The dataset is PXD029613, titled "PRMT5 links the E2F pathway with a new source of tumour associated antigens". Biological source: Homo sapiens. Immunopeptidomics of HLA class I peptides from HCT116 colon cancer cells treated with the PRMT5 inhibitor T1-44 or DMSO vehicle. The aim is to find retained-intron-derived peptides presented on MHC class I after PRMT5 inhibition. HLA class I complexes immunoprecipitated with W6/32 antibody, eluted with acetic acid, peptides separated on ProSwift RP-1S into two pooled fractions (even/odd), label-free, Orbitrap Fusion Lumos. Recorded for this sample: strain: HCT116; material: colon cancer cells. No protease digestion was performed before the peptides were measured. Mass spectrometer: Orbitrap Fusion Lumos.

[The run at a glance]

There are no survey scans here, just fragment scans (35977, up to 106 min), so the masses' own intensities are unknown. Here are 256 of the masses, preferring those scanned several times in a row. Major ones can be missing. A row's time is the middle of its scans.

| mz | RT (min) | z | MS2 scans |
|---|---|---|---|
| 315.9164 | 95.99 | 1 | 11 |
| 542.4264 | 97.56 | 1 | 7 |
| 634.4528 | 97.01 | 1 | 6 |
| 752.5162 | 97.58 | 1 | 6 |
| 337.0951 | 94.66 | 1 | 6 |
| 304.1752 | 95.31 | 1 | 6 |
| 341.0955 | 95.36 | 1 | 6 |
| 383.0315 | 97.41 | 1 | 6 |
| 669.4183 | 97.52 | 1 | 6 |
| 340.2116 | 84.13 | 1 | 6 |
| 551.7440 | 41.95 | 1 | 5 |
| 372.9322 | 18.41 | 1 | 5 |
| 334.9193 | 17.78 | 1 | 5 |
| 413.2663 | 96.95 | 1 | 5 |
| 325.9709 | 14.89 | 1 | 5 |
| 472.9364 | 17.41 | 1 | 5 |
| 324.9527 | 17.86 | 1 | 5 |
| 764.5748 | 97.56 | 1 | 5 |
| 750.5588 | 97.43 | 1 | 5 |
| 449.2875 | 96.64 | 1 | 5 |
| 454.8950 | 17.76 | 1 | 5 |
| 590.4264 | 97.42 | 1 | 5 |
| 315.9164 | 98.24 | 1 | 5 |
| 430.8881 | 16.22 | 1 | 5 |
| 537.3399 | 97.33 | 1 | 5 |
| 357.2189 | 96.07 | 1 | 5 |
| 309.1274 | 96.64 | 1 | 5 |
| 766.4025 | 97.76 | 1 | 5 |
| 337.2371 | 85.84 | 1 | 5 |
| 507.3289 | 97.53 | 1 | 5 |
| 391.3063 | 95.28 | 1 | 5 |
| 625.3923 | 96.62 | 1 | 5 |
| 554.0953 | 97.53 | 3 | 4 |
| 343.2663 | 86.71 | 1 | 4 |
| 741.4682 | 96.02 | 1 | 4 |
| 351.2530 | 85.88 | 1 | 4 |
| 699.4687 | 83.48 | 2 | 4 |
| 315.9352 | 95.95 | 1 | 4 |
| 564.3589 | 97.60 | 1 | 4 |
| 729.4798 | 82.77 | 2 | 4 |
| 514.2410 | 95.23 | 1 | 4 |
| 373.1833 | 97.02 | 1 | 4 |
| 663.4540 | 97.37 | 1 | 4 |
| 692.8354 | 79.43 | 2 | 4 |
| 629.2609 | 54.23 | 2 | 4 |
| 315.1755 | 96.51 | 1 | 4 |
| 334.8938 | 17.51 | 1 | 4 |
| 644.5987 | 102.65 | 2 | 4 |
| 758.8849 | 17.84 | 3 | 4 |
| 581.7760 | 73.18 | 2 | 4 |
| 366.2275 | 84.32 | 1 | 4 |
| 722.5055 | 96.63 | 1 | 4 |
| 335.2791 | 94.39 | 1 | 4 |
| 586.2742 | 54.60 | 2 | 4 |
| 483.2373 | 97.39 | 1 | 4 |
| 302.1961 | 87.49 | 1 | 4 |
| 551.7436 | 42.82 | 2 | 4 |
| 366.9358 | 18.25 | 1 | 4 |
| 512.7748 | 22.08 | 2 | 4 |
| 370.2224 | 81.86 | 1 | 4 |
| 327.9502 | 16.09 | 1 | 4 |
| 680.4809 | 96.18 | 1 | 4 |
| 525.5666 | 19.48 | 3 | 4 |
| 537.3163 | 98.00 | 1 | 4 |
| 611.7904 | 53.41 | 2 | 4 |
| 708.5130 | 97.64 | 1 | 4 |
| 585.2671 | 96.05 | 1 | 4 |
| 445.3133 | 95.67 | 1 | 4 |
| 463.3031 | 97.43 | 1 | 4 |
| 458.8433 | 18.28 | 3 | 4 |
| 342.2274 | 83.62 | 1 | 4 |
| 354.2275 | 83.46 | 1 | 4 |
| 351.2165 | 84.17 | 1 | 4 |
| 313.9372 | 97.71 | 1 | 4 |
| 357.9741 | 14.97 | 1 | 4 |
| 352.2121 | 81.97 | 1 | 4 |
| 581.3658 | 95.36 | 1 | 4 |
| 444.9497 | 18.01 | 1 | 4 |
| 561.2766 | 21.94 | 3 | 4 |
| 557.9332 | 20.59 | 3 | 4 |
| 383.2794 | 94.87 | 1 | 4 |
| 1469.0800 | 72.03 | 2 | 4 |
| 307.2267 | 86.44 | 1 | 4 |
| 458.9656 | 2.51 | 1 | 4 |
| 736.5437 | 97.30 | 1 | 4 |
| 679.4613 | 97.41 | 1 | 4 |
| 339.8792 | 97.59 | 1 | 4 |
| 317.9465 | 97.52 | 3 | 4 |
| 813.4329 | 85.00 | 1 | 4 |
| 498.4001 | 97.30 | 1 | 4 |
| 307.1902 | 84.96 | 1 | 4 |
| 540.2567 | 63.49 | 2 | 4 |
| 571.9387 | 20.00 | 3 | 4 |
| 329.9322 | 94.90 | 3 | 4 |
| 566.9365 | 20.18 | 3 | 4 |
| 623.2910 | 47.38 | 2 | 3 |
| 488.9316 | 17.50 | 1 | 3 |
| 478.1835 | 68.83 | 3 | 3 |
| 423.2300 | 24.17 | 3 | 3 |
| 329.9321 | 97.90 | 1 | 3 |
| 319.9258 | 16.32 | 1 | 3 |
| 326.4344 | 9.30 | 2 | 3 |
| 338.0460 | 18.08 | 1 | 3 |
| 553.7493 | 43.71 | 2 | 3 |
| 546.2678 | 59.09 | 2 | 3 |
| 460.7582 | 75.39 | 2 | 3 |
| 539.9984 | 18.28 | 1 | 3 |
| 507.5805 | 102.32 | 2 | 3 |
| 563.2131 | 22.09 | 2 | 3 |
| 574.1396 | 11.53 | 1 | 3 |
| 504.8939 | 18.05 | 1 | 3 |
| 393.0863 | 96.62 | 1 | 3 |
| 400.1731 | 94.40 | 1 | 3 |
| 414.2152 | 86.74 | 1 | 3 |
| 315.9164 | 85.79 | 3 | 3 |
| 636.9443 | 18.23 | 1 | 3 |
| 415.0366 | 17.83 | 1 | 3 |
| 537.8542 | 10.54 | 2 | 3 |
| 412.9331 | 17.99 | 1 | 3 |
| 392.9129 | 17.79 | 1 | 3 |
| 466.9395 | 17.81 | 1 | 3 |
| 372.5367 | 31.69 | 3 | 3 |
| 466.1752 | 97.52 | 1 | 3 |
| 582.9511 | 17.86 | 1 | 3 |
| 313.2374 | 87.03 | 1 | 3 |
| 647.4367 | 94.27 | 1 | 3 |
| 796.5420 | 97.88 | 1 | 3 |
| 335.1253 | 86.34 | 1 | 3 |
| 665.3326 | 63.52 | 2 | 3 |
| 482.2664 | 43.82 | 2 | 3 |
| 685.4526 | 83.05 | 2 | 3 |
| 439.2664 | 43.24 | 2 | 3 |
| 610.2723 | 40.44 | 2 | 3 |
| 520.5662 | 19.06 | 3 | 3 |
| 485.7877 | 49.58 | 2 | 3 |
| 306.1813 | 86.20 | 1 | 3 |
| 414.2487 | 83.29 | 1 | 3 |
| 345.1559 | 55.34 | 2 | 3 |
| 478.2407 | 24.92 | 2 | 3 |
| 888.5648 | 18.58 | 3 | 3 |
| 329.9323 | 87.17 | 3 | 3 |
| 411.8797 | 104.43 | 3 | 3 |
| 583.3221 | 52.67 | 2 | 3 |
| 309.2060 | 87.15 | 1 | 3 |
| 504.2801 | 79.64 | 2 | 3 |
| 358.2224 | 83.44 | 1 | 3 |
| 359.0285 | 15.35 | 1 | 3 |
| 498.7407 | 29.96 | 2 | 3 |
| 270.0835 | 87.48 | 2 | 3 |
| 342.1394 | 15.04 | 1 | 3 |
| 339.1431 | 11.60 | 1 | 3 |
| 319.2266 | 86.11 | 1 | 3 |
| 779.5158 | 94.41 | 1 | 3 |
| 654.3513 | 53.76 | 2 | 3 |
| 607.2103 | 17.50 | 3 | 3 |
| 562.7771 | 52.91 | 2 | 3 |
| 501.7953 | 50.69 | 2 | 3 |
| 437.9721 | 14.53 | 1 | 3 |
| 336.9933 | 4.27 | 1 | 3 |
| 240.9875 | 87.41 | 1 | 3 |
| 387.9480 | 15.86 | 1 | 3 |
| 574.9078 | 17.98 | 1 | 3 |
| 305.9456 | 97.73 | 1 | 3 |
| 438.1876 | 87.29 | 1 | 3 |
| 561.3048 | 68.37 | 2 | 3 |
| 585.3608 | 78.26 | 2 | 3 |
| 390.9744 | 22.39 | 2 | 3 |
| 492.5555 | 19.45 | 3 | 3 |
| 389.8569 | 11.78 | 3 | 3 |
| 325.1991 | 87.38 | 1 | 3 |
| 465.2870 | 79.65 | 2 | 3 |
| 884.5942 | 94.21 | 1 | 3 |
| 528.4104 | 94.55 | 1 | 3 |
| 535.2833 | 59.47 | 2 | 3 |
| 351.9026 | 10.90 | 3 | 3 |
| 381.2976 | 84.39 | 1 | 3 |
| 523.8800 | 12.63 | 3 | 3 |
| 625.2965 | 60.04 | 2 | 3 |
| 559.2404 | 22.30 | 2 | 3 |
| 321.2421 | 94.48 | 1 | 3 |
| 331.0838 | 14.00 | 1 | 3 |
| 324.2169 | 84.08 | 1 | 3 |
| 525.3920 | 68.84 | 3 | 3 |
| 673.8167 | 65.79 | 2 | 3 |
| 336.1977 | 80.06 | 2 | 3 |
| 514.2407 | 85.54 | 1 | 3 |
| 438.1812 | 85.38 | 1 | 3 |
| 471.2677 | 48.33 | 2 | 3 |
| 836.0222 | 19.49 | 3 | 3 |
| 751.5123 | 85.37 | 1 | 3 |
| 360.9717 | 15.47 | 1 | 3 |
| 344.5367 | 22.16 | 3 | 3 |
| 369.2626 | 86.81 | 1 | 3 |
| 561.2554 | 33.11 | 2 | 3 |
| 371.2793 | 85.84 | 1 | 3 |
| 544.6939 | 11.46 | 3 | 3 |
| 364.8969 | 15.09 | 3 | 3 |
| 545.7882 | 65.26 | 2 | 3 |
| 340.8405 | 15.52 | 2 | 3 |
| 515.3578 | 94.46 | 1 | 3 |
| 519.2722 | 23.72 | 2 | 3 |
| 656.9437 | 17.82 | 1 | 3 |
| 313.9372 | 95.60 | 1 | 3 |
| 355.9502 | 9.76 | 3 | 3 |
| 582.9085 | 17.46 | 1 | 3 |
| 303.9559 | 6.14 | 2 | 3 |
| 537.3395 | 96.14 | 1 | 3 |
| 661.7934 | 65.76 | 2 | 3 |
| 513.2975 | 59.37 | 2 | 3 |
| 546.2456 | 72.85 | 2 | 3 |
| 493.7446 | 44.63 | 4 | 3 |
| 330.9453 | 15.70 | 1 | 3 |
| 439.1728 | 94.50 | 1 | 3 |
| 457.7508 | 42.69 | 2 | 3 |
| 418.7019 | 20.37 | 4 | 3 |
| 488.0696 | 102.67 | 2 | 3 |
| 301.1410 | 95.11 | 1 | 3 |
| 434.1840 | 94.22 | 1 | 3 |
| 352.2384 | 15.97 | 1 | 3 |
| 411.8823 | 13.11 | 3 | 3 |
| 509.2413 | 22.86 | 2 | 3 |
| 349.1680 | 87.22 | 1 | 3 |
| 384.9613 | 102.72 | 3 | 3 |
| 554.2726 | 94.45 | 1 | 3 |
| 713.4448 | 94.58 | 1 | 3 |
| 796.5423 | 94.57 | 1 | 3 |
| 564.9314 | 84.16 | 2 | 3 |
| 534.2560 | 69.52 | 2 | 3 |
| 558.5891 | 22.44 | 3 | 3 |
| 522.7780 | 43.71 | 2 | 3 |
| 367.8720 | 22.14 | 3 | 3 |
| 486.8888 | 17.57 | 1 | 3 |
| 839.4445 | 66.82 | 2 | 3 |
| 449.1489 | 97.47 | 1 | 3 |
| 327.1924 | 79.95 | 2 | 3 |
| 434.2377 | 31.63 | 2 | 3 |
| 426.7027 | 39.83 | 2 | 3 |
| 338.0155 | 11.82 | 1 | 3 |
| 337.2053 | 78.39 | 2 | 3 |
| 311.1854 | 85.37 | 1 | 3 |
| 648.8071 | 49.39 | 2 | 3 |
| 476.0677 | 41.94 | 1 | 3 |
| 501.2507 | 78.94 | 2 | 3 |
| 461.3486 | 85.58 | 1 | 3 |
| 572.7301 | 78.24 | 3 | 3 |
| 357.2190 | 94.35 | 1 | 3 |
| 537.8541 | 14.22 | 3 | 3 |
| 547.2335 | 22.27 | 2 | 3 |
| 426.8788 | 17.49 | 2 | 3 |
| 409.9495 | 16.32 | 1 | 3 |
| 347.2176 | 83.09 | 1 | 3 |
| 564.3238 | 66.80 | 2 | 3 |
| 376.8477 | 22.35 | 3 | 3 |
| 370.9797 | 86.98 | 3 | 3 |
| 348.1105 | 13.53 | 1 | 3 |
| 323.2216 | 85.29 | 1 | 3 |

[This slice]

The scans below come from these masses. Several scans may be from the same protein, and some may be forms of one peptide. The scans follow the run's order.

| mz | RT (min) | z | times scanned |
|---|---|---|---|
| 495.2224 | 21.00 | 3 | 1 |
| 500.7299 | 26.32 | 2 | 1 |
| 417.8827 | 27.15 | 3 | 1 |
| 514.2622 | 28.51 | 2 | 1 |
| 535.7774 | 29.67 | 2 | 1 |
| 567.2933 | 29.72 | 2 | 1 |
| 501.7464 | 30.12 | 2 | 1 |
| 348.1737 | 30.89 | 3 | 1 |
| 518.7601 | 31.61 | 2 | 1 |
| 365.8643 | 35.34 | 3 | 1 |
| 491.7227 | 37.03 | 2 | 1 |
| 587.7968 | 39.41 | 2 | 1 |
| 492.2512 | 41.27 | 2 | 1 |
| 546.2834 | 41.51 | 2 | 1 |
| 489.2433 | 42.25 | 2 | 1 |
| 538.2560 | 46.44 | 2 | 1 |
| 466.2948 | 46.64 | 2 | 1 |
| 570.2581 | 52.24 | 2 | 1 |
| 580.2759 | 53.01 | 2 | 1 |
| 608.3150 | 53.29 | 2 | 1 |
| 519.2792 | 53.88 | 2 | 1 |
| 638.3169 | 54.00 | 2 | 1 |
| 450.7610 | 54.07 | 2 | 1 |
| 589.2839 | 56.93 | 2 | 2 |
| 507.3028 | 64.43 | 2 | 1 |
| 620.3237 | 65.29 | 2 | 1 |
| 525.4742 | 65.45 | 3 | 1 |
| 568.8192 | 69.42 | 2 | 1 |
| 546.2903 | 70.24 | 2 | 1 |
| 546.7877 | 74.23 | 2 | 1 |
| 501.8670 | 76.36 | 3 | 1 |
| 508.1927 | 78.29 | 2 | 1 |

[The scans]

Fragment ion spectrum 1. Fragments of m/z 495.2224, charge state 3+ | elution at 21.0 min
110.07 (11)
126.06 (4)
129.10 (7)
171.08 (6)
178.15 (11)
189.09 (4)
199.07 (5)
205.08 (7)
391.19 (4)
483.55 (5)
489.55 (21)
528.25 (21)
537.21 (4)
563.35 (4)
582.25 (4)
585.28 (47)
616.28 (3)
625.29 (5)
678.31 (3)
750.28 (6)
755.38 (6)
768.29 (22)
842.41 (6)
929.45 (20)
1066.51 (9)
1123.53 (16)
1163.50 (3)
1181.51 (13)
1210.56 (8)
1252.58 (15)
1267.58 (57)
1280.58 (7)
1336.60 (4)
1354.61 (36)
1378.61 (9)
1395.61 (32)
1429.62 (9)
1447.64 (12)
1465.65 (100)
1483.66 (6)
Explained peaks:
ion	m/z
y3 +RES	391.19
y4 +H	528.25
y5 +G	585.28
y7 +GL	755.38
y8 +S	842.41
y9 +S	929.45
y10 +H	1066.51
y11 +G	1123.53
y12 +S	1210.56
y13 +G	1267.58
y14 +S	1354.61
b13^2	625.29
b14 +E	1378.61
y14-H2O	1336.60
b2-H2O	199.07
b6-H2O	537.21
b9-H2O	768.29
b13-H2O^2	616.28
a2	189.09
precursor	1483.66
Imm-H	110.07
Assignment: ESGSGHSSGLGHRES
Confidence: 0.99
Source protein: Hornerin (HRNR, Q86YZ3), a common contaminant

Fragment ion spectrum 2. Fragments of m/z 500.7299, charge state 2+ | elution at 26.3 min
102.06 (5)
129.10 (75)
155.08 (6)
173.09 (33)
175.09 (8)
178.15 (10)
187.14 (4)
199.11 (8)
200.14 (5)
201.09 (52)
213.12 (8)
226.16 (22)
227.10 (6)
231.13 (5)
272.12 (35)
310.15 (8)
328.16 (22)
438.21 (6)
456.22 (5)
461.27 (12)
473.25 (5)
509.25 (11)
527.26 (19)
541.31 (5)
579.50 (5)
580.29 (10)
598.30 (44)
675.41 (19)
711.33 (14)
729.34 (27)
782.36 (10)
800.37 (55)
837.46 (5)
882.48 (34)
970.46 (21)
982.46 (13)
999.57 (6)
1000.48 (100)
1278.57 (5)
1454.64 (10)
Explained peaks:
ion	m/z
y3 +HTA	328.16
y4 +Q	456.22
y5 +A	527.26
y6 +A	598.30
y7 +M	729.34
y8 +A	800.37
b2 +AE	201.09
b3 +A	272.12
y3-H2O	310.15
y4-H2O	438.21
y5-H2O	509.25
y6-H2O	580.29
y7-H2O	711.33
y8-H2O	782.36
a2	173.09
Imm-E	102.06
Assignment: AEAMAAQHTA
Confidence: 0.99
Source protein: Nuclear mitotic apparatus protein 1 (NUMA1, Q14980)

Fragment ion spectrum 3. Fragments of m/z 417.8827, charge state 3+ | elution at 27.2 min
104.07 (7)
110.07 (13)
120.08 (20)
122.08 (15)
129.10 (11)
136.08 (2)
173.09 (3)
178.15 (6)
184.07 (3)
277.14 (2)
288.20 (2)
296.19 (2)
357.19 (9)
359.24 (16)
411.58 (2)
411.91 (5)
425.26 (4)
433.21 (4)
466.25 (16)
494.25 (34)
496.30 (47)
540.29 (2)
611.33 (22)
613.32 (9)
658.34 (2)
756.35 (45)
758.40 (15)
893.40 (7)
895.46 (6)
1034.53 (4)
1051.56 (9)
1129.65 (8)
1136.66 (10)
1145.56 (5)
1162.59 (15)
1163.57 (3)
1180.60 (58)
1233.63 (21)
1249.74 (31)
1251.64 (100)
Explained peaks:
ion	m/z
y3 +LRA	359.24
y4 +H	496.30
y5 +D	611.33
y6 +F	758.40
y7 +H	895.46
y8 +R	1051.56
y9 +E	1180.60
b3 +AER	357.19
b4 +H	494.25
b6 +FD	756.35
b7 +H	893.40
b9 +LR	1162.59
y8-NH3	1034.53
y9-NH3	1163.57
b9-NH3	1145.56
a2	173.09
a4	466.25
precursor	1251.64
Imm-H	110.07
Imm-F	120.08
Assignment: AERHFDHLRA
Confidence: 0.99
Source protein: B-cell lymphoma/leukemia 10 (BCL10, O95999)

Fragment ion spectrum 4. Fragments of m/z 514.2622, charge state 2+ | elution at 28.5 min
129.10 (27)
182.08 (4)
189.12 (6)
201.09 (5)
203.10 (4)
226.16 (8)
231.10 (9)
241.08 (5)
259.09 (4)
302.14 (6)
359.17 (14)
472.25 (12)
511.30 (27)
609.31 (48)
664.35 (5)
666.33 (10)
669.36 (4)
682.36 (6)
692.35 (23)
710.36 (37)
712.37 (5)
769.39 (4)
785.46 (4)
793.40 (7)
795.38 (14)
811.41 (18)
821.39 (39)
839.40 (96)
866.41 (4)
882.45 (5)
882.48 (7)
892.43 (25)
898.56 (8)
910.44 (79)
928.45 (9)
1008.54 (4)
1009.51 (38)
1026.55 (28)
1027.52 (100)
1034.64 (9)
Explained peaks:
ion	m/z
y2 +AV	189.12
y6	669.36
b3 +RSD	359.17
b4 +I	472.25
b5 +H	609.31
b6 +T	710.36
b7 +E	839.40
b8 +A	910.44
b6-H2O	692.35
b7-H2O	821.39
b8-H2O	892.43
a6	682.36
a7	811.41
a8	882.45
precursor	1027.52
internal EA	201.09
internal TE-CO	203.10
internal TE	231.10
internal TEA	302.14
Assignment: RSDIHTEAV
Confidence: 0.99
Source protein: Disco-interacting protein 2 homolog B (DIP2B, Q9P265)

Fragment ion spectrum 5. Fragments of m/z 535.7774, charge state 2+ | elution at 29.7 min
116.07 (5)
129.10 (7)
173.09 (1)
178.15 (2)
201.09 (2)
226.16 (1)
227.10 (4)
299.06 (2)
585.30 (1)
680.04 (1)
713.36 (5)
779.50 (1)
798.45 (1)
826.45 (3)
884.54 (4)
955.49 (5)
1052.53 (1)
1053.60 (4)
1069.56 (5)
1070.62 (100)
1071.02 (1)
Explained peaks:
ion	m/z
y1 +P	116.07
b2 +AE	201.09
b5 +QKQ	585.30
b6 +Q	713.36
b7 +I	826.45
b8 +E	955.49
y2-H2O	227.10
a2	173.09
a7	798.45
Assignment: AEQKQQIEP
Confidence: 0.99
Source protein: EEF1A lysine methyltransferase 1 (EEF1AKMT1, Q8WVE0)

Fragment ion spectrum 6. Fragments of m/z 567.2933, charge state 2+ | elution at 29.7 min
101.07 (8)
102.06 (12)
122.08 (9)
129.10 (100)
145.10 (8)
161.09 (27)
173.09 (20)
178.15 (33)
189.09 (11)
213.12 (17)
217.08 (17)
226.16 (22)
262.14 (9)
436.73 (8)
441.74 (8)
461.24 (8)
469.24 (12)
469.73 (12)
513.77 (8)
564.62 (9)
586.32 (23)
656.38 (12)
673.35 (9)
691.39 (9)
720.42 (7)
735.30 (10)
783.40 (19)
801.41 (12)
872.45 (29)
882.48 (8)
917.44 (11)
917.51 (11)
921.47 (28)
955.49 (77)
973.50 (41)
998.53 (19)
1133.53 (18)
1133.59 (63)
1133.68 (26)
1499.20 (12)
Explained peaks:
ion	m/z
y2 +AA	161.09
y3 +T	262.14
y5 +QA	461.24
y9	917.51
b2 +SE	217.08
b5 +KQL	586.32
b6 +S	673.35
b7 +Q	801.41
b8 +A	872.45
b8^2	436.73
b9 +T	973.50
b7-H2O	783.40
b9-H2O	955.49
b10-H2O^2	513.77
a2	189.09
precursor	1133.59
Imm-Q	101.07
Imm-E	102.06
Assignment: SEKQLSQATAA
Confidence: 0.99
Source protein: Lysine--tRNA ligase (KARS1, Q15046)

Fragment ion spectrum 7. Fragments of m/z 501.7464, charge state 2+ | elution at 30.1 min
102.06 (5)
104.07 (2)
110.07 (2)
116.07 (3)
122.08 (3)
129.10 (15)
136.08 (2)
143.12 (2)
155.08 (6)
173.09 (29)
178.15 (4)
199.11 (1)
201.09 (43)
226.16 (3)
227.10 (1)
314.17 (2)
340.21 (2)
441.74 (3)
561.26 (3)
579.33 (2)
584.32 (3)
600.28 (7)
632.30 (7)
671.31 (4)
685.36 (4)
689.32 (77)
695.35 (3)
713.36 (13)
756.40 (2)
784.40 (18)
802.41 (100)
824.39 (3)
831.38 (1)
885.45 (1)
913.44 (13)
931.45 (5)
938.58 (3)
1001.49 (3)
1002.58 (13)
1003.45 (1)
Explained peaks:
ion	m/z
y5	561.26
y6 +A	632.30
y7 +G	689.32
y8 +L	802.41
y9 +E	931.45
b2 +AE	201.09
b3 +L	314.17
b8	784.40
b9 +E	913.44
y7-H2O	671.31
a2	173.09
a8	756.40
a9	885.45
Imm-E	102.06
Assignment: AELGARGEEA
Confidence: 0.99
Source protein: 5-hydroxymethyl-dUMP N-hydrolase (DNPH1, O43598)

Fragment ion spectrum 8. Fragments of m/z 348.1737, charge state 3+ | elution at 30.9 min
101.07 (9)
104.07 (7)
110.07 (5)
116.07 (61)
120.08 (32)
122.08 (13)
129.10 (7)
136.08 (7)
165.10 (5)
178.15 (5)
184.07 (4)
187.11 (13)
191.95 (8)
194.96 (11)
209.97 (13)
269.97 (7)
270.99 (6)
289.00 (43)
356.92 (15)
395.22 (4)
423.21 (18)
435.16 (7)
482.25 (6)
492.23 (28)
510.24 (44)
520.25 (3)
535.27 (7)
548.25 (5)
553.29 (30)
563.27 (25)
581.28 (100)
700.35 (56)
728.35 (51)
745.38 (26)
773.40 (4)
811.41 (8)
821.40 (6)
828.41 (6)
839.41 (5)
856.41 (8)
Explained peaks:
ion	m/z
y1 +P	116.07
y2 +A	187.11
b3 +REH	423.21
b4 +S	510.24
b5 +A	581.28
b6 +F	728.35
b7 +Q	856.41
b4-H2O	492.23
b5-H2O	563.27
a3	395.22
a4	482.25
a5	553.29
a6	700.35
a7	828.41
Imm-Q	101.07
Imm-H	110.07
Imm-F	120.08
Assignment: REHSAFQAP
Confidence: 0.99
Source protein: Translocating chain-associated membrane protein 1 (TRAM1, Q15629)

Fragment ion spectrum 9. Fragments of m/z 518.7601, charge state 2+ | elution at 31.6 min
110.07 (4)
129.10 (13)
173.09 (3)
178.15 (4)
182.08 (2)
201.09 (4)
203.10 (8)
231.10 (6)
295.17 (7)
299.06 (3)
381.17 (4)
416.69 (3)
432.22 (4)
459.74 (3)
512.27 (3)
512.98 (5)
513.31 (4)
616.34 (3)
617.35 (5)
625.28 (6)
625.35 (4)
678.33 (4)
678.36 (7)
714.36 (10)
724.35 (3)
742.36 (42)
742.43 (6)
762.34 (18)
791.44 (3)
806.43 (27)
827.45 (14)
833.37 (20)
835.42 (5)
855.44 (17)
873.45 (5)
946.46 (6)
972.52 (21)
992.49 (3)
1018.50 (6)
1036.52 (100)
Explained peaks:
ion	m/z
y1 +Y	182.08
y2 +I	295.17
y3 +H	432.22
y5 +M[Oxidation]V	678.33
y6 +K	806.43
b2 +TE	231.10
b6	742.36
b7 +I	855.44
y6-CH4SO	742.43
b6-CH4SO	678.36
b6-H2O	724.35
b7-CH4SO	791.44
a2	203.10
a6	714.36
a7	827.45
precursor	1036.52
internal KM[Oxidation]VH	512.27
Imm-H	110.07
Assignment: TEKM[Oxidation]VHIY
Confidence: 0.99
Source protein: E3 ubiquitin-protein ligase RFWD3 (RFWD3, Q6PCD5)

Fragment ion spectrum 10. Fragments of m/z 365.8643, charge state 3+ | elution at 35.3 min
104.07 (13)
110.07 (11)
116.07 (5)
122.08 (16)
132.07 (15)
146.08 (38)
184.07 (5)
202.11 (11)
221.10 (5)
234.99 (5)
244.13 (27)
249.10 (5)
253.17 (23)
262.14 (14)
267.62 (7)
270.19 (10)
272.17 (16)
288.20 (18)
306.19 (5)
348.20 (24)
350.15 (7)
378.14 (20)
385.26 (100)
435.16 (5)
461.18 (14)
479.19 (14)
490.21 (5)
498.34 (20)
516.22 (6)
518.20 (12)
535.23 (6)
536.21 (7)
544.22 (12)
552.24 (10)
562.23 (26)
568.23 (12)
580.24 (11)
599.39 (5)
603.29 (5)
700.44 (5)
Explained peaks:
ion	m/z
y1 +P	116.07
y2 +R	272.17
y3 +L	385.26
y4 +I	498.34
y5 +T	599.39
y6 +T	700.44
b3-H2O	378.14
b4-H2O	479.19
b5-H2O	580.24
Imm-H	110.07
Assignment: EEHTTILRP
Confidence: 0.99
Source protein: Dual specificity protein phosphatase CDC14A (CDC14A, Q9UNH5)

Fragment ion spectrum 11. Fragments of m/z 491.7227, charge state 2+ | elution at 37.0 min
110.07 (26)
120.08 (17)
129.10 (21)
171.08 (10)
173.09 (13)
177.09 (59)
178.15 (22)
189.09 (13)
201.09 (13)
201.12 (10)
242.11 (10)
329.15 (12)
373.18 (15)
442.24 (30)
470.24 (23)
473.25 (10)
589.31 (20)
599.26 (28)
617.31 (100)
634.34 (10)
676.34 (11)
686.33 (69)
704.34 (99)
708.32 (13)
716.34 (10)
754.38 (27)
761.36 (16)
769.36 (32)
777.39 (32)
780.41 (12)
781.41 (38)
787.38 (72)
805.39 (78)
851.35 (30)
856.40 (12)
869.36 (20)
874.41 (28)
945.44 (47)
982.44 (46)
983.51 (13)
Explained peaks:
ion	m/z
y6	716.34
b5	599.26
b7 +HD	851.35
precursor	982.44
Imm-H	110.07
Imm-F	120.08
Assignment: HEFNAHDL
Confidence: 0.90
Source protein: Probable ATP-dependent RNA helicase DHX40 (DHX40, Q8IX18)
Looks chimeric with: RESPFSTSA, 2+, precursor 491.24. Ions: y2 177.09, b3 373.18, b4 470.24, b5 617.31, b6 704.34, b7 805.39

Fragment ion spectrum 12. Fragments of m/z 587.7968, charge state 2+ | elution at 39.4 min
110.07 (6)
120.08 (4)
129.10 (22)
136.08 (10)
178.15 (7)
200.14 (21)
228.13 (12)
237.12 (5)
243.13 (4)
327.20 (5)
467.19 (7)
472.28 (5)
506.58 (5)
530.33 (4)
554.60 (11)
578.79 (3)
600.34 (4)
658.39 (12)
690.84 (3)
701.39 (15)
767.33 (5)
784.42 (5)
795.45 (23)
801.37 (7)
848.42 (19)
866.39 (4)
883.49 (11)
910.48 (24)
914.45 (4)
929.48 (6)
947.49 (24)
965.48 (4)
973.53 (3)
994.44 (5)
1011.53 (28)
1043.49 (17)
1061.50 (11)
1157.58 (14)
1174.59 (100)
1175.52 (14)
Explained peaks:
ion	m/z
y4	530.33
y5 +Q	658.39
y6 +H	795.45
y7 +D	910.48
y8 +T	1011.53
b6	801.37
b7 +L	914.45
b8 +E	1043.49
y2-H2O	243.13
a2	237.12
precursor-H2O^2	578.79
precursor	1174.59
Imm-H	110.07
Imm-Y	136.08
Assignment: YTDHQRLEL
Confidence: 0.99
Source protein: Homeobox protein CDX-2 (CDX2, Q99626) (or a close relative)

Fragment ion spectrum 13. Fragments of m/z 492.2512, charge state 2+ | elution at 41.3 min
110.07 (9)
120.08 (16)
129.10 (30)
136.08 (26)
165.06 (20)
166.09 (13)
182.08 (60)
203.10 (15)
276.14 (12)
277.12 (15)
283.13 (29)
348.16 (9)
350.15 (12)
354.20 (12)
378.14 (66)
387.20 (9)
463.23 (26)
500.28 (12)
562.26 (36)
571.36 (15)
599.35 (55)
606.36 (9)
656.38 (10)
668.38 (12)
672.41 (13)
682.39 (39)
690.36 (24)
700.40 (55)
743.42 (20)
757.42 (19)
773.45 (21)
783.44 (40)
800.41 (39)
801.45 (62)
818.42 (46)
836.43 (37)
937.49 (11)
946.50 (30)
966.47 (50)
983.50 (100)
Explained peaks:
ion	m/z
y1 +F	166.09
y5	606.36
y6 +H	743.42
b3 +[Gln->pyro-Glu]-QEH	378.14
b5 +IA	562.26
b6 +K	690.36
b7 +Q	818.42
y2-H2O	276.14
y2-NH3	277.12
b7-H2O	800.41
a3	350.15
precursor	983.50
Imm-H	110.07
Imm-F	120.08
Assignment: [Gln->pyro-Glu]-QEHIAKQF
Confidence: 0.99
Source protein: Inositol 1,4,5-trisphosphate-gated calcium channel ITPR3 (ITPR3, Q14573)
Looks chimeric with: TERIVTTY, 2+, precursor 491.76. Ions: y1 182.08, y2 283.13, b3 387.20, b4 500.28, b5 599.35, b6 700.40, b7 801.45

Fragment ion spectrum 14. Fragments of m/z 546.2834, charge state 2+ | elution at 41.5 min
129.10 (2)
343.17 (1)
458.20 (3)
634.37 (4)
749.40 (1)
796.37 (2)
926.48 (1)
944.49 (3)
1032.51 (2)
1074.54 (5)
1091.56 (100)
Explained peaks:
ion	m/z
y5	634.37
y6 +D	749.40
b3 +RAD	343.17
b4 +D	458.20
b8	926.48
b7-NH3	796.37
precursor	1091.56
Assignment: RADDARQLF
Confidence: 0.90
Source protein: Guanine nucleotide-binding protein G(i) subunit alpha-3 (GNAI3, P08754) (or a close relative)

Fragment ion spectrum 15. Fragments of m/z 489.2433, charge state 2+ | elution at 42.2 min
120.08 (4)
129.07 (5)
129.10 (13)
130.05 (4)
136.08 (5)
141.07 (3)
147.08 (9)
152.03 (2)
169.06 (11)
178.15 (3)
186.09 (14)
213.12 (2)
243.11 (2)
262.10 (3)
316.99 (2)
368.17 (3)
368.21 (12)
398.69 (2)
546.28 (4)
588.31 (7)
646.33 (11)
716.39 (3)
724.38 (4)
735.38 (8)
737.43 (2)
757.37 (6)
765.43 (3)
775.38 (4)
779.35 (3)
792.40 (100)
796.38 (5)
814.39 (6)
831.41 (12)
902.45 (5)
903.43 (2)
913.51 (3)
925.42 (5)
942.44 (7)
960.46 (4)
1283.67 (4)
Explained peaks:
ion	m/z
y1 +Q	147.08
y2 +D	262.10
y5 +RLG	588.31
y6 +F	735.38
y7 +G	792.40
b2 +GQ	186.09
b3 +G	243.11
b5 +FR	546.28
b7 +LG	716.39
b8 +D	831.41
y1-H2O	129.07
y1-NH3	130.05
y7-NH3	775.38
y8-H2O	902.45
y8-NH3	903.43
b2-NH3	169.06
b8-NH3	814.39
Imm-F	120.08
Assignment: GQGFRLGDQ
Confidence: 0.99
Source protein: Derlin-1 (DERL1, Q9BUN8)

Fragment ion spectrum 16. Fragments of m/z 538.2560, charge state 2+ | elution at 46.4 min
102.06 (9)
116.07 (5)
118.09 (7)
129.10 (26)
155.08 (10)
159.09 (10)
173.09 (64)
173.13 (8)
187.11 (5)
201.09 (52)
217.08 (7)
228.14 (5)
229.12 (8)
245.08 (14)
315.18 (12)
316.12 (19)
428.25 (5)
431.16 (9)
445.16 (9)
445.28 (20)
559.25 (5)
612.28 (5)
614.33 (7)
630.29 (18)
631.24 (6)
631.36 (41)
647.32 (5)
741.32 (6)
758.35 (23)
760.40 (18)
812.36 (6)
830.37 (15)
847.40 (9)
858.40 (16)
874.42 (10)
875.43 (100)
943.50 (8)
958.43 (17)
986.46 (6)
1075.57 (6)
Explained peaks:
ion	m/z
y1 +V	118.09
y4 +KAQ	445.28
y5 +W	631.36
y6 +E	760.40
y7 +D	875.43
b2 +AE	201.09
b3 +D	316.12
b4 +E	445.16
b5 +W	631.24
b7 +KA	830.37
b8 +Q	958.43
y2-H2O	228.14
y2-NH3	229.12
y4-NH3	428.25
y5-NH3	614.33
y7-NH3	858.40
y8-H2O	986.46
b6-H2O	741.32
b7-H2O	812.36
a2	173.09
internal ED-CO	217.08
internal ED	245.08
internal WK	315.18
internal DEW	431.16
internal DEWK	559.25
Imm-E	102.06
Imm-W	159.09
Assignment: AEDEWKAQV
Confidence: 0.99
Source protein: Nuclear mitotic apparatus protein 1 (NUMA1, Q14980)

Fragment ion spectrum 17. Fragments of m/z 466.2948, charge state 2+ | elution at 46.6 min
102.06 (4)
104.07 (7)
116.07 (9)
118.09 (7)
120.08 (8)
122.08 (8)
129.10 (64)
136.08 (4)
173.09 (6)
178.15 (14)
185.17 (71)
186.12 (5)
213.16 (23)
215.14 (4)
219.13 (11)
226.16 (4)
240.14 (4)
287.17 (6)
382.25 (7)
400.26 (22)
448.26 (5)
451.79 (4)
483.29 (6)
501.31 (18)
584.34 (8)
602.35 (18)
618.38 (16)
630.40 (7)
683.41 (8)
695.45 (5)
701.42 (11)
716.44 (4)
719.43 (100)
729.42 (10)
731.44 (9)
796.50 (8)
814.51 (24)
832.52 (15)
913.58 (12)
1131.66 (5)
Explained peaks:
ion	m/z
y1 +V	118.09
y2 +T	219.13
y6	618.38
y7 +T	719.43
y8 +L	832.52
b2 +VL	213.16
b8	814.51
y7-H2O	701.42
b7-H2O	695.45
b8-H2O	796.50
a2	185.17
internal GK	186.12
internal LT	215.14
internal TGK	287.17
internal LTGK	400.26
Assignment: VLTGKLTTV
Confidence: 0.98
Source protein: Proteinase-activated receptor 2 (F2RL1, P55085)

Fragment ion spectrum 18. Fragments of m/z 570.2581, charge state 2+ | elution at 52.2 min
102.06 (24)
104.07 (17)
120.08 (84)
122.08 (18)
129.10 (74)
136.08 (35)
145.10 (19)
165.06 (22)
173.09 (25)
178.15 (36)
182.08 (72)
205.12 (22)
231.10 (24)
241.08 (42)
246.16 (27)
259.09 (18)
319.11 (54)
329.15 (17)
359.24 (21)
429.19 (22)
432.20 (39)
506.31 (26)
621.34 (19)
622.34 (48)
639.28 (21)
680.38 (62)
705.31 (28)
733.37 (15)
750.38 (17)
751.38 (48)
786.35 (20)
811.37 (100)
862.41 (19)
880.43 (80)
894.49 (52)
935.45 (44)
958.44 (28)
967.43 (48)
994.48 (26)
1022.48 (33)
Explained peaks:
ion	m/z
y1 +Y	182.08
y2 +F	329.15
y7	967.43
b2 +AT	173.09
b7	811.37
b8 +F	958.44
a2	145.10
Imm-E	102.06
Imm-F	120.08
Imm-Y	136.08
Assignment: ATSKFM[Oxidation]EFY
Confidence: 0.85
Source protein: Endothelin-1 receptor (EDNRA, P25101)

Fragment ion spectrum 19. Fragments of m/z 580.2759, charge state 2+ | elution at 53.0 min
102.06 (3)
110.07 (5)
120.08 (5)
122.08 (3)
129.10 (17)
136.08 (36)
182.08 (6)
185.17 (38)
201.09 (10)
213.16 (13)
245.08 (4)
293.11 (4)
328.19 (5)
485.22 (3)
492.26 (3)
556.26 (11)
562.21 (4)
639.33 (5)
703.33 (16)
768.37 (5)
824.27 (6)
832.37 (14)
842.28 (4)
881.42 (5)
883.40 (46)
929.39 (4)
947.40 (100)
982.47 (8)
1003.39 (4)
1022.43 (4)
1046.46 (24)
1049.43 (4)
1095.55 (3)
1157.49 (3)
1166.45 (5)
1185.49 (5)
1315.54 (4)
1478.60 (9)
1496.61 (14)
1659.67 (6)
Explained peaks:
ion	m/z
y1 +Y	182.08
y3 +M[Oxidation]R	485.22
y4 +A	556.26
y5 +F	703.33
y6 +E	832.37
y7 +D	947.40
y8 +V	1046.46
b2 +IV	213.16
b3 +D	328.19
y4-CH4SO	492.26
y5-CH4SO	639.33
y6-CH4SO	768.37
y7-CH4SO	883.40
y7-H2O	929.39
y8-CH4SO	982.47
a2	185.17
internal DE	245.08
Imm-E	102.06
Imm-F	120.08
Imm-Y	136.08
Assignment: IVDEFAM[Oxidation]RY
Confidence: 0.99
Source protein: Protein unc-13 homolog A (UNC13A, Q9UPW8) (or a close relative)

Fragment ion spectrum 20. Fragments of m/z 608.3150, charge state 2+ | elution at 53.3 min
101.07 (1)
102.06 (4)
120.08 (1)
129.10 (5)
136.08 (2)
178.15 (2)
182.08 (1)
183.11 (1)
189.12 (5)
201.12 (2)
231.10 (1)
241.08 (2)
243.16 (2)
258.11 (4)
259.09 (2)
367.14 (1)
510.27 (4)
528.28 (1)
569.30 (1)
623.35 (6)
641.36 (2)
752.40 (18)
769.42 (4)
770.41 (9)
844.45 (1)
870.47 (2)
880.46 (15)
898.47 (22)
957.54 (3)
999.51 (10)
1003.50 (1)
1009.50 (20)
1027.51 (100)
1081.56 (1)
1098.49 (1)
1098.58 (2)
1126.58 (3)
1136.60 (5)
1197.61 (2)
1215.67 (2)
Explained peaks:
ion	m/z
y2 +VA	189.12
y7	844.45
y8 +L	957.54
b2 +EE	259.09
b4 +LR	528.28
b5 +L	641.36
b6 +E	770.41
b7 +Q	898.47
b8 +E	1027.51
b9 +V	1126.58
b2-H2O	241.08
b4-H2O	510.27
b5-H2O	623.35
b6-H2O	752.40
b7-H2O	880.46
b8-H2O	1009.50
a1	102.06
a2	231.10
a7	870.47
a8	999.51
a9	1098.58
internal EQ	258.11
Imm-Q	101.07
Assignment: EELRLEQEVA
Confidence: 0.99
Source protein: Rootletin (CROCC, Q5TZA2)

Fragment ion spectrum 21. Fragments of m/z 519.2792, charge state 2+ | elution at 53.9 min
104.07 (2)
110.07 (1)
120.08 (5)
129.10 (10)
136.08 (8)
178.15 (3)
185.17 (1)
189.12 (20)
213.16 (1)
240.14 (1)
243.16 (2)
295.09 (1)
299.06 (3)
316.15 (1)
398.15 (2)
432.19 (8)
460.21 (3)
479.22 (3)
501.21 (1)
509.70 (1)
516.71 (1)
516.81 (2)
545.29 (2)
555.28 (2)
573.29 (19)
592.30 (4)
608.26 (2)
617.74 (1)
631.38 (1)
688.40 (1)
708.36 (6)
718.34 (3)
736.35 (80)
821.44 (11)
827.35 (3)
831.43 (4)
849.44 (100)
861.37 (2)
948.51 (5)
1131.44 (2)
Explained peaks:
ion	m/z
y2 +VA	189.12
b4	460.21
b5 +I	573.29
b6 +Y	736.35
b7 +I	849.44
b8 +V	948.51
b2-H2O	240.14
b5-H2O	555.28
b6-H2O	718.34
b7-H2O	831.43
a5	545.29
a6	708.36
a7	821.44
internal IV-CO	185.17
internal IV	213.16
internal SDI	316.15
internal SDIY	479.22
Imm-Y	136.08
Assignment: KESDIYIVA
Confidence: 0.99
Source protein: Serine/threonine-protein kinase RIO2 (RIOK2, Q9BVS4)

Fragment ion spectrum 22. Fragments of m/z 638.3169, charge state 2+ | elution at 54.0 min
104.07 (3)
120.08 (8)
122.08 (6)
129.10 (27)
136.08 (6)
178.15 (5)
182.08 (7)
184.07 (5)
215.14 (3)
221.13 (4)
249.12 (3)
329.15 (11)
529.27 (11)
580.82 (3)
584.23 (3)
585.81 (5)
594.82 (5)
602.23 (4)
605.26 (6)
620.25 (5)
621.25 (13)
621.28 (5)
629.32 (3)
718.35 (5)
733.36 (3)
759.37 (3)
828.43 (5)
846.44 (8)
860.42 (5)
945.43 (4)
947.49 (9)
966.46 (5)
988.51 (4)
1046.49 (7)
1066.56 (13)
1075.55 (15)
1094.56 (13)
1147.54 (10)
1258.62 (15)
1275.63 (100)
Explained peaks:
ion	m/z
y1 +Y	182.08
y2 +F	329.15
y8	1046.49
y9 +T	1147.54
b5	605.26
b6 +K	733.36
b7 +L	846.44
b8 +T	947.49
b9 +F	1094.56
b7-H2O	828.43
a9	1066.56
precursor-H2O^2	629.32
precursor	1275.63
Imm-F	120.08
Imm-Y	136.08
Assignment: KTDMEKLTFY
Confidence: 0.99
Source protein: Protein EFR3 homolog A (EFR3A, Q14156)

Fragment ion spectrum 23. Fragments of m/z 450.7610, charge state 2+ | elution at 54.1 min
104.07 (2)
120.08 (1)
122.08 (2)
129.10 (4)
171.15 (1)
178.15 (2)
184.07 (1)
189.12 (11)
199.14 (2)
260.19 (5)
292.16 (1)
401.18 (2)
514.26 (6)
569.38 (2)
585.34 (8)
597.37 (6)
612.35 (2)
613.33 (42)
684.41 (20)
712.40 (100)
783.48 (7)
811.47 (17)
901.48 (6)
Explained peaks:
ion	m/z
y2 +VA	189.12
b3 +DER	401.18
b4 +I	514.26
b5 +V	613.33
b6 +V	712.40
b7 +V	811.47
a5	585.34
a6	684.41
a7	783.48
internal VV-CO	171.15
internal VV	199.14
Assignment: DERIVVVA
Confidence: 0.90
Competing matches: KQQEVVVA, 0.05
Source protein: Disco-interacting protein 2 homolog B (DIP2B, Q9P265)

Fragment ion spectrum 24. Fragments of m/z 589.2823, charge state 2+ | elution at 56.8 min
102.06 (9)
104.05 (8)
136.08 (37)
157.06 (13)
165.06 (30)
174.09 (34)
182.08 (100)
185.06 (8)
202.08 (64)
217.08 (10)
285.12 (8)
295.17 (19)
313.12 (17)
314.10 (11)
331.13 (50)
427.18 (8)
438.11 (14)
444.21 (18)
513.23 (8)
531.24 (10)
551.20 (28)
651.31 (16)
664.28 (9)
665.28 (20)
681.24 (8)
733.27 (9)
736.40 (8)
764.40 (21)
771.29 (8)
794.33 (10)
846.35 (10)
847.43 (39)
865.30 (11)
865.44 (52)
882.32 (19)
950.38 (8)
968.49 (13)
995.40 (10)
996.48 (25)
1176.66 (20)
Explained peaks:
ion	m/z
y1 +Y	182.08
b5	651.31
b6 +I	764.40
b7 +T	865.44
b8 +M	996.48
b7-H2O	847.43
a6	736.40
a8	968.49
Imm-E	102.06
Imm-M	104.05
Imm-Y	136.08
Assignment: RTEYTITMY
Confidence: 0.98
Source protein: Serine/threonine-protein kinase/endoribonuclease IRE1 (ERN1, O75460)

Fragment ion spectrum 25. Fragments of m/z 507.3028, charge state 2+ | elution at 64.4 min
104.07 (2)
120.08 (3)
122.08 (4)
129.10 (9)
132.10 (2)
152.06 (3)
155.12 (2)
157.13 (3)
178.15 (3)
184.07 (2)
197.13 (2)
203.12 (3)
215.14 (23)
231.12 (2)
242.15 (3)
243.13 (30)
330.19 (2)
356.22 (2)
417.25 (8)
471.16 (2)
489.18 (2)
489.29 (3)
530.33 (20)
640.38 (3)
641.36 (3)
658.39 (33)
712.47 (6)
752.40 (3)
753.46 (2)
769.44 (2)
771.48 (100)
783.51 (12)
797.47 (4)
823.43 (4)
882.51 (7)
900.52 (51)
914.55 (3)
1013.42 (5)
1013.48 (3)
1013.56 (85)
Explained peaks:
ion	m/z
y1 +L	132.10
y3 +RE	417.25
y4 +I	530.33
y5 +Q	658.39
y6 +L	771.48
y7 +E	900.52
b2 +IE	243.13
b3 +L	356.22
b6 +QIR	753.46
b7 +E	882.51
y5-H2O	640.38
y5-NH3	641.36
a2	215.14
internal LQ	242.15
Assignment: IELQIREL
Confidence: 0.99
Source protein: Dynamin-1-like protein (DNM1L, O00429)
Looks chimeric with: VMAPRTLLL, 2+, precursor 507.31. Ions: b2 231.12, y6 712.47, b7 769.44, y7 783.51, y8 914.55

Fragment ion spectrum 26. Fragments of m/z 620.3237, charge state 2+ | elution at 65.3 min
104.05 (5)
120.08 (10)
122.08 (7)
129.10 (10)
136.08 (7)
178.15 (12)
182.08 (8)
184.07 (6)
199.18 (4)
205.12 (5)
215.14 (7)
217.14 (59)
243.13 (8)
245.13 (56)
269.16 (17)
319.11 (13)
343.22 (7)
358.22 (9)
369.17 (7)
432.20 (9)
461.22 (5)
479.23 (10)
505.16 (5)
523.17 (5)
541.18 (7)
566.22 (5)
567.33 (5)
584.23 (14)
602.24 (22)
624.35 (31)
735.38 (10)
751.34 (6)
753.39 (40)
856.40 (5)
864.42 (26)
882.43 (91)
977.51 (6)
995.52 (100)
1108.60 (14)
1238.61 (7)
Explained peaks:
ion	m/z
y2 +HL	269.16
y5 +GLQ	567.33
y6 +G	624.35
y7 +E	753.39
y8 +E	882.43
y9 +I	995.52
y10 +L	1108.60
b2 +ML	245.13
b3 +I	358.22
y7-H2O	735.38
y8-H2O	864.42
y9-H2O	977.51
a2	217.14
internal IE-CO	215.14
internal IE	243.13
Imm-M	104.05
Assignment: MLIEEGGLQHL
Confidence: 0.99
Source protein: Protein zyg-11 homolog B (ZYG11B, Q9C0D3)

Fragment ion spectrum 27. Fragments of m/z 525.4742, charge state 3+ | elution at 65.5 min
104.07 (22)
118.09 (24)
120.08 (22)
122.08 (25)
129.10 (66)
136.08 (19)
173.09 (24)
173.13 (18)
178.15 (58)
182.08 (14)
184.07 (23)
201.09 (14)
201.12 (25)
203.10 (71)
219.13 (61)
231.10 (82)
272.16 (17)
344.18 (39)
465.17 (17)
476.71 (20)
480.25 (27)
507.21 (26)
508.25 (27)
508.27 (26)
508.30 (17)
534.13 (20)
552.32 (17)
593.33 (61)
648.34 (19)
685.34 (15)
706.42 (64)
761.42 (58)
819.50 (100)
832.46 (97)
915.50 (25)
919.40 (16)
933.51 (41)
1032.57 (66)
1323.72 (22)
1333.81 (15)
Explained peaks: no ion series assigned
Assignment: none found
A peptide near this m/z would explain some peaks: TELLLKEGF, 2+, precursor 525.30. Ions: b2 231.10, b3 344.18, y4 480.25, y5 593.33, y6 706.42, y7 819.50

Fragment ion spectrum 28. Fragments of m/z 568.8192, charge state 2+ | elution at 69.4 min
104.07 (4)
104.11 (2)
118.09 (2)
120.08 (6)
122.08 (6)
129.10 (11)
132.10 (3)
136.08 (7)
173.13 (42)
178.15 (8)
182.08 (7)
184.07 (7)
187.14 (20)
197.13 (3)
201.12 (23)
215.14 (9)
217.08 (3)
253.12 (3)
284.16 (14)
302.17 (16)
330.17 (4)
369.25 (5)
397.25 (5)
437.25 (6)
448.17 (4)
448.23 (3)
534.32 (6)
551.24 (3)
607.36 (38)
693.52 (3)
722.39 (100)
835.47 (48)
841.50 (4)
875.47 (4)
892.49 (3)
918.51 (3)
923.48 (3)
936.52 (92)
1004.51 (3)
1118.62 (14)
Explained peaks:
ion	m/z
y1 +V	118.09
y3 +RY	437.25
y5 +GI	607.36
y6 +D	722.39
y7 +I	835.47
y8 +T	936.52
b2 +SL	201.12
b3 +T	302.17
y8-H2O	918.51
b3-H2O	284.16
b4-H2O	397.25
a2	173.13
internal LT-CO	187.14
internal LT-H2O	197.13
internal LT	215.14
internal TID	330.17
Imm-Y	136.08
Assignment: SLTIDGIRYV
Confidence: 0.99
Source protein: Probable ATP-dependent RNA helicase DHX40 (DHX40, Q8IX18)

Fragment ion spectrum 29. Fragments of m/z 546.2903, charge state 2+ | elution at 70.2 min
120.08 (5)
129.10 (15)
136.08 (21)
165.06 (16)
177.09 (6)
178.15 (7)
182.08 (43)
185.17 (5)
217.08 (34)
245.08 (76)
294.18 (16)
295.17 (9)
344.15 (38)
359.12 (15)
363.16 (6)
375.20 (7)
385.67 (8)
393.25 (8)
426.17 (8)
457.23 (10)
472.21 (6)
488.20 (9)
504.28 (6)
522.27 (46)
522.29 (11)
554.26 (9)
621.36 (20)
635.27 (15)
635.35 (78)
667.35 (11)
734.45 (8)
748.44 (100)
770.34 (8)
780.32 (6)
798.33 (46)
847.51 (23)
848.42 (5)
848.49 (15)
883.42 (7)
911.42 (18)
Explained peaks:
ion	m/z
y3 +ERA	375.20
y4 +F	522.27
y5 +L	635.35
y6 +L	748.44
y7 +V	847.51
b2 +DE	245.08
b3 +V	344.15
b4 +L	457.23
a2	217.08
Imm-F	120.08
Assignment: DEVLLFERA
Confidence: 0.99
Source protein: Ras-related GTP-binding protein A (RRAGA, Q7L523) (or a close relative)
Looks chimeric with: DENLVEVKF, 2+, precursor 546.78. Ions: y2 294.18, b3 359.12, y3 393.25, b4 472.21, y4 522.29, y5 621.36, y6 734.45, y7 848.49

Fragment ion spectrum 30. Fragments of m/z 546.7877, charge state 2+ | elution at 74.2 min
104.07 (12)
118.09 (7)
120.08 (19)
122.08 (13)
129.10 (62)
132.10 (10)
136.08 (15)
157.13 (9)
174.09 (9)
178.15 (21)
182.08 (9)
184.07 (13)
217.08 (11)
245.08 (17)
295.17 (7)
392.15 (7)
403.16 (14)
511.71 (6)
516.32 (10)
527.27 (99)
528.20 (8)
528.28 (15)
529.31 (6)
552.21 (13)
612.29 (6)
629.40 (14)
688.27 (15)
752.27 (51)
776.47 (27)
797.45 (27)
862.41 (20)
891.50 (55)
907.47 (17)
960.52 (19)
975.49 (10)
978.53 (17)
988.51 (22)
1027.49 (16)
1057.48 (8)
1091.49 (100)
Explained peaks:
ion	m/z
y1 +V	118.09
y4 +REL	516.32
y5 +L	629.40
y6 +F	776.47
y7 +D	891.50
y8 +S	978.53
b7	862.41
b8 +L	975.49
y8-H2O	960.52
b2-H2O	184.07
a2	174.09
Imm-F	120.08
Assignment: NSDFLRELV
Confidence: 0.99
Source protein: PIH1 domain-containing protein 1 (PIH1D1, Q9NWS0)

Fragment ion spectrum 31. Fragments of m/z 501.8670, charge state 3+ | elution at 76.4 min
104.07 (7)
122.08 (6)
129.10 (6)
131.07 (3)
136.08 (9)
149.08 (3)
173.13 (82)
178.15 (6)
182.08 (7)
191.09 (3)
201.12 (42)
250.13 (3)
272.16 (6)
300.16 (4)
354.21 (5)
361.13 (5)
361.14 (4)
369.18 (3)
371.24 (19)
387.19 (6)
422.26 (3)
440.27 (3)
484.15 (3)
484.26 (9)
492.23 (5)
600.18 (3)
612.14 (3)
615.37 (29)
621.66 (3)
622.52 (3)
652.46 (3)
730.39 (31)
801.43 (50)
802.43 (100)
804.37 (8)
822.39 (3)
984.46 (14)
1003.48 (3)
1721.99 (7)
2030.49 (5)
Explained peaks: no ion series assigned
Assignment: no peptide assigned

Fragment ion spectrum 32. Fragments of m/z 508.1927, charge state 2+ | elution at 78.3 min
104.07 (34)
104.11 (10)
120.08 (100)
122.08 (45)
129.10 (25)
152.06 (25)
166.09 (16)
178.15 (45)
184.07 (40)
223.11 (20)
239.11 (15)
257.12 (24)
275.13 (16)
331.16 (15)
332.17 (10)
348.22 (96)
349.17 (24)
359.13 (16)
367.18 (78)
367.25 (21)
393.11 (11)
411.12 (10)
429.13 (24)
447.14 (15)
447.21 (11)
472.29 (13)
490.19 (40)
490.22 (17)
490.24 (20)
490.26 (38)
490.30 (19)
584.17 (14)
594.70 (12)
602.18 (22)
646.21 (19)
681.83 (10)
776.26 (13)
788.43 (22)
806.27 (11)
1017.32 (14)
Explained peaks: no ion series assigned
Assignment: no reliable match

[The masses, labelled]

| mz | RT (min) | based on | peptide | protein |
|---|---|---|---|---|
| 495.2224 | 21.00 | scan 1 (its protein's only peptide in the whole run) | ESGSGHSSGLGHRES | HRNR, a contaminant (rests on one peptide) |
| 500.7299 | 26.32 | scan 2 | AEAMAAQHTA | NUMA1 |
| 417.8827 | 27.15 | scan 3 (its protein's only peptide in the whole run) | AERHFDHLRA | BCL10 (rests on one peptide) |
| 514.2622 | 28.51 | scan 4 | RSDIHTEAV | DIP2B |
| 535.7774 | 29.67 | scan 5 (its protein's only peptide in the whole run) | AEQKQQIEP | EEF1AKMT1 (rests on one peptide) |
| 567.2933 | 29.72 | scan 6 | SEKQLSQATAA | KARS1 |
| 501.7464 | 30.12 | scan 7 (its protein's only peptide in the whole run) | AELGARGEEA | DNPH1 (rests on one peptide) |
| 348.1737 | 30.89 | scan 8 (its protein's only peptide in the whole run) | REHSAFQAP | TRAM1 (rests on one peptide) |
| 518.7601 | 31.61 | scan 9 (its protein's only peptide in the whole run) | TEKM[Oxidation]VHIY | RFWD3 (rests on one peptide) |
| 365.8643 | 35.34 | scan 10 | EEHTTILRP | CDC14A |
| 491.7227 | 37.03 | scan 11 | HEFNAHDL | DHX40 |
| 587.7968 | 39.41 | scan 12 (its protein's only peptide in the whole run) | YTDHQRLEL | CDX2 (or a close relative) (rests on one peptide) |
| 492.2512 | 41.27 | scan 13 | [Gln->pyro-Glu]-QEHIAKQF | ITPR3 |
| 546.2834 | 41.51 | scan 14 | RADDARQLF | GNAI3 (or a close relative) |
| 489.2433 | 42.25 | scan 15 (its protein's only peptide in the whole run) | GQGFRLGDQ | DERL1 (rests on one peptide) |
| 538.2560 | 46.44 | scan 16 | AEDEWKAQV | NUMA1 |
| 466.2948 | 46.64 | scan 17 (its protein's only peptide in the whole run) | VLTGKLTTV | F2RL1 (rests on one peptide) |
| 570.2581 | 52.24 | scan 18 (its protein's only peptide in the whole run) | ATSKFM[Oxidation]EFY | EDNRA (rests on one peptide) |
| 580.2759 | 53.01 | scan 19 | IVDEFAM[Oxidation]RY | UNC13A (or a close relative) |
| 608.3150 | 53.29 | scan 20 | EELRLEQEVA | CROCC |
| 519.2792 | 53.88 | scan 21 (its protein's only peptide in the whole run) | KESDIYIVA | RIOK2 (rests on one peptide) |
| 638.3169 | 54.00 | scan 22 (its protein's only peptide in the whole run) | KTDMEKLTFY | EFR3A (rests on one peptide) |
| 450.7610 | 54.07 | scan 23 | DERIVVVA | DIP2B |
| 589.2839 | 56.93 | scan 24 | RTEYTITMY | ERN1 |
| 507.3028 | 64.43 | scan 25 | IELQIREL | DNM1L |
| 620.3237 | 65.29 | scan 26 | MLIEEGGLQHL | ZYG11B |
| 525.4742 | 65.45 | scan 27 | unassigned | - |
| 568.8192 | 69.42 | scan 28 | SLTIDGIRYV | DHX40 |
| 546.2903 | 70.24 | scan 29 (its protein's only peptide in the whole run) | DEVLLFERA | RRAGA (or a close relative) (rests on one peptide) |
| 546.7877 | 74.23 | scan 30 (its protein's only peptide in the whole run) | NSDFLRELV | PIH1D1 (rests on one peptide) |
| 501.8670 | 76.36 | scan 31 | unassigned | - |
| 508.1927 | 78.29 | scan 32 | unassigned | - |

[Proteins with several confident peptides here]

- Scans 2 and 16: 2 peptides of Nuclear mitotic apparatus protein 1 (NUMA1, Q14980). These scans cover residues 790-799 and 1205-1213 of its 2115 residues.
- Scans 4 and 23: 2 peptides of Disco-interacting protein 2 homolog B (DIP2B, Q9P265). These scans cover residues 99-107 and 856-863 of its 1576 residues.
- Scans 11 and 28: 2 peptides of Probable ATP-dependent RNA helicase DHX40 (DHX40, Q8IX18). These scans cover residues 351-360 and 700-707 of its 779 residues.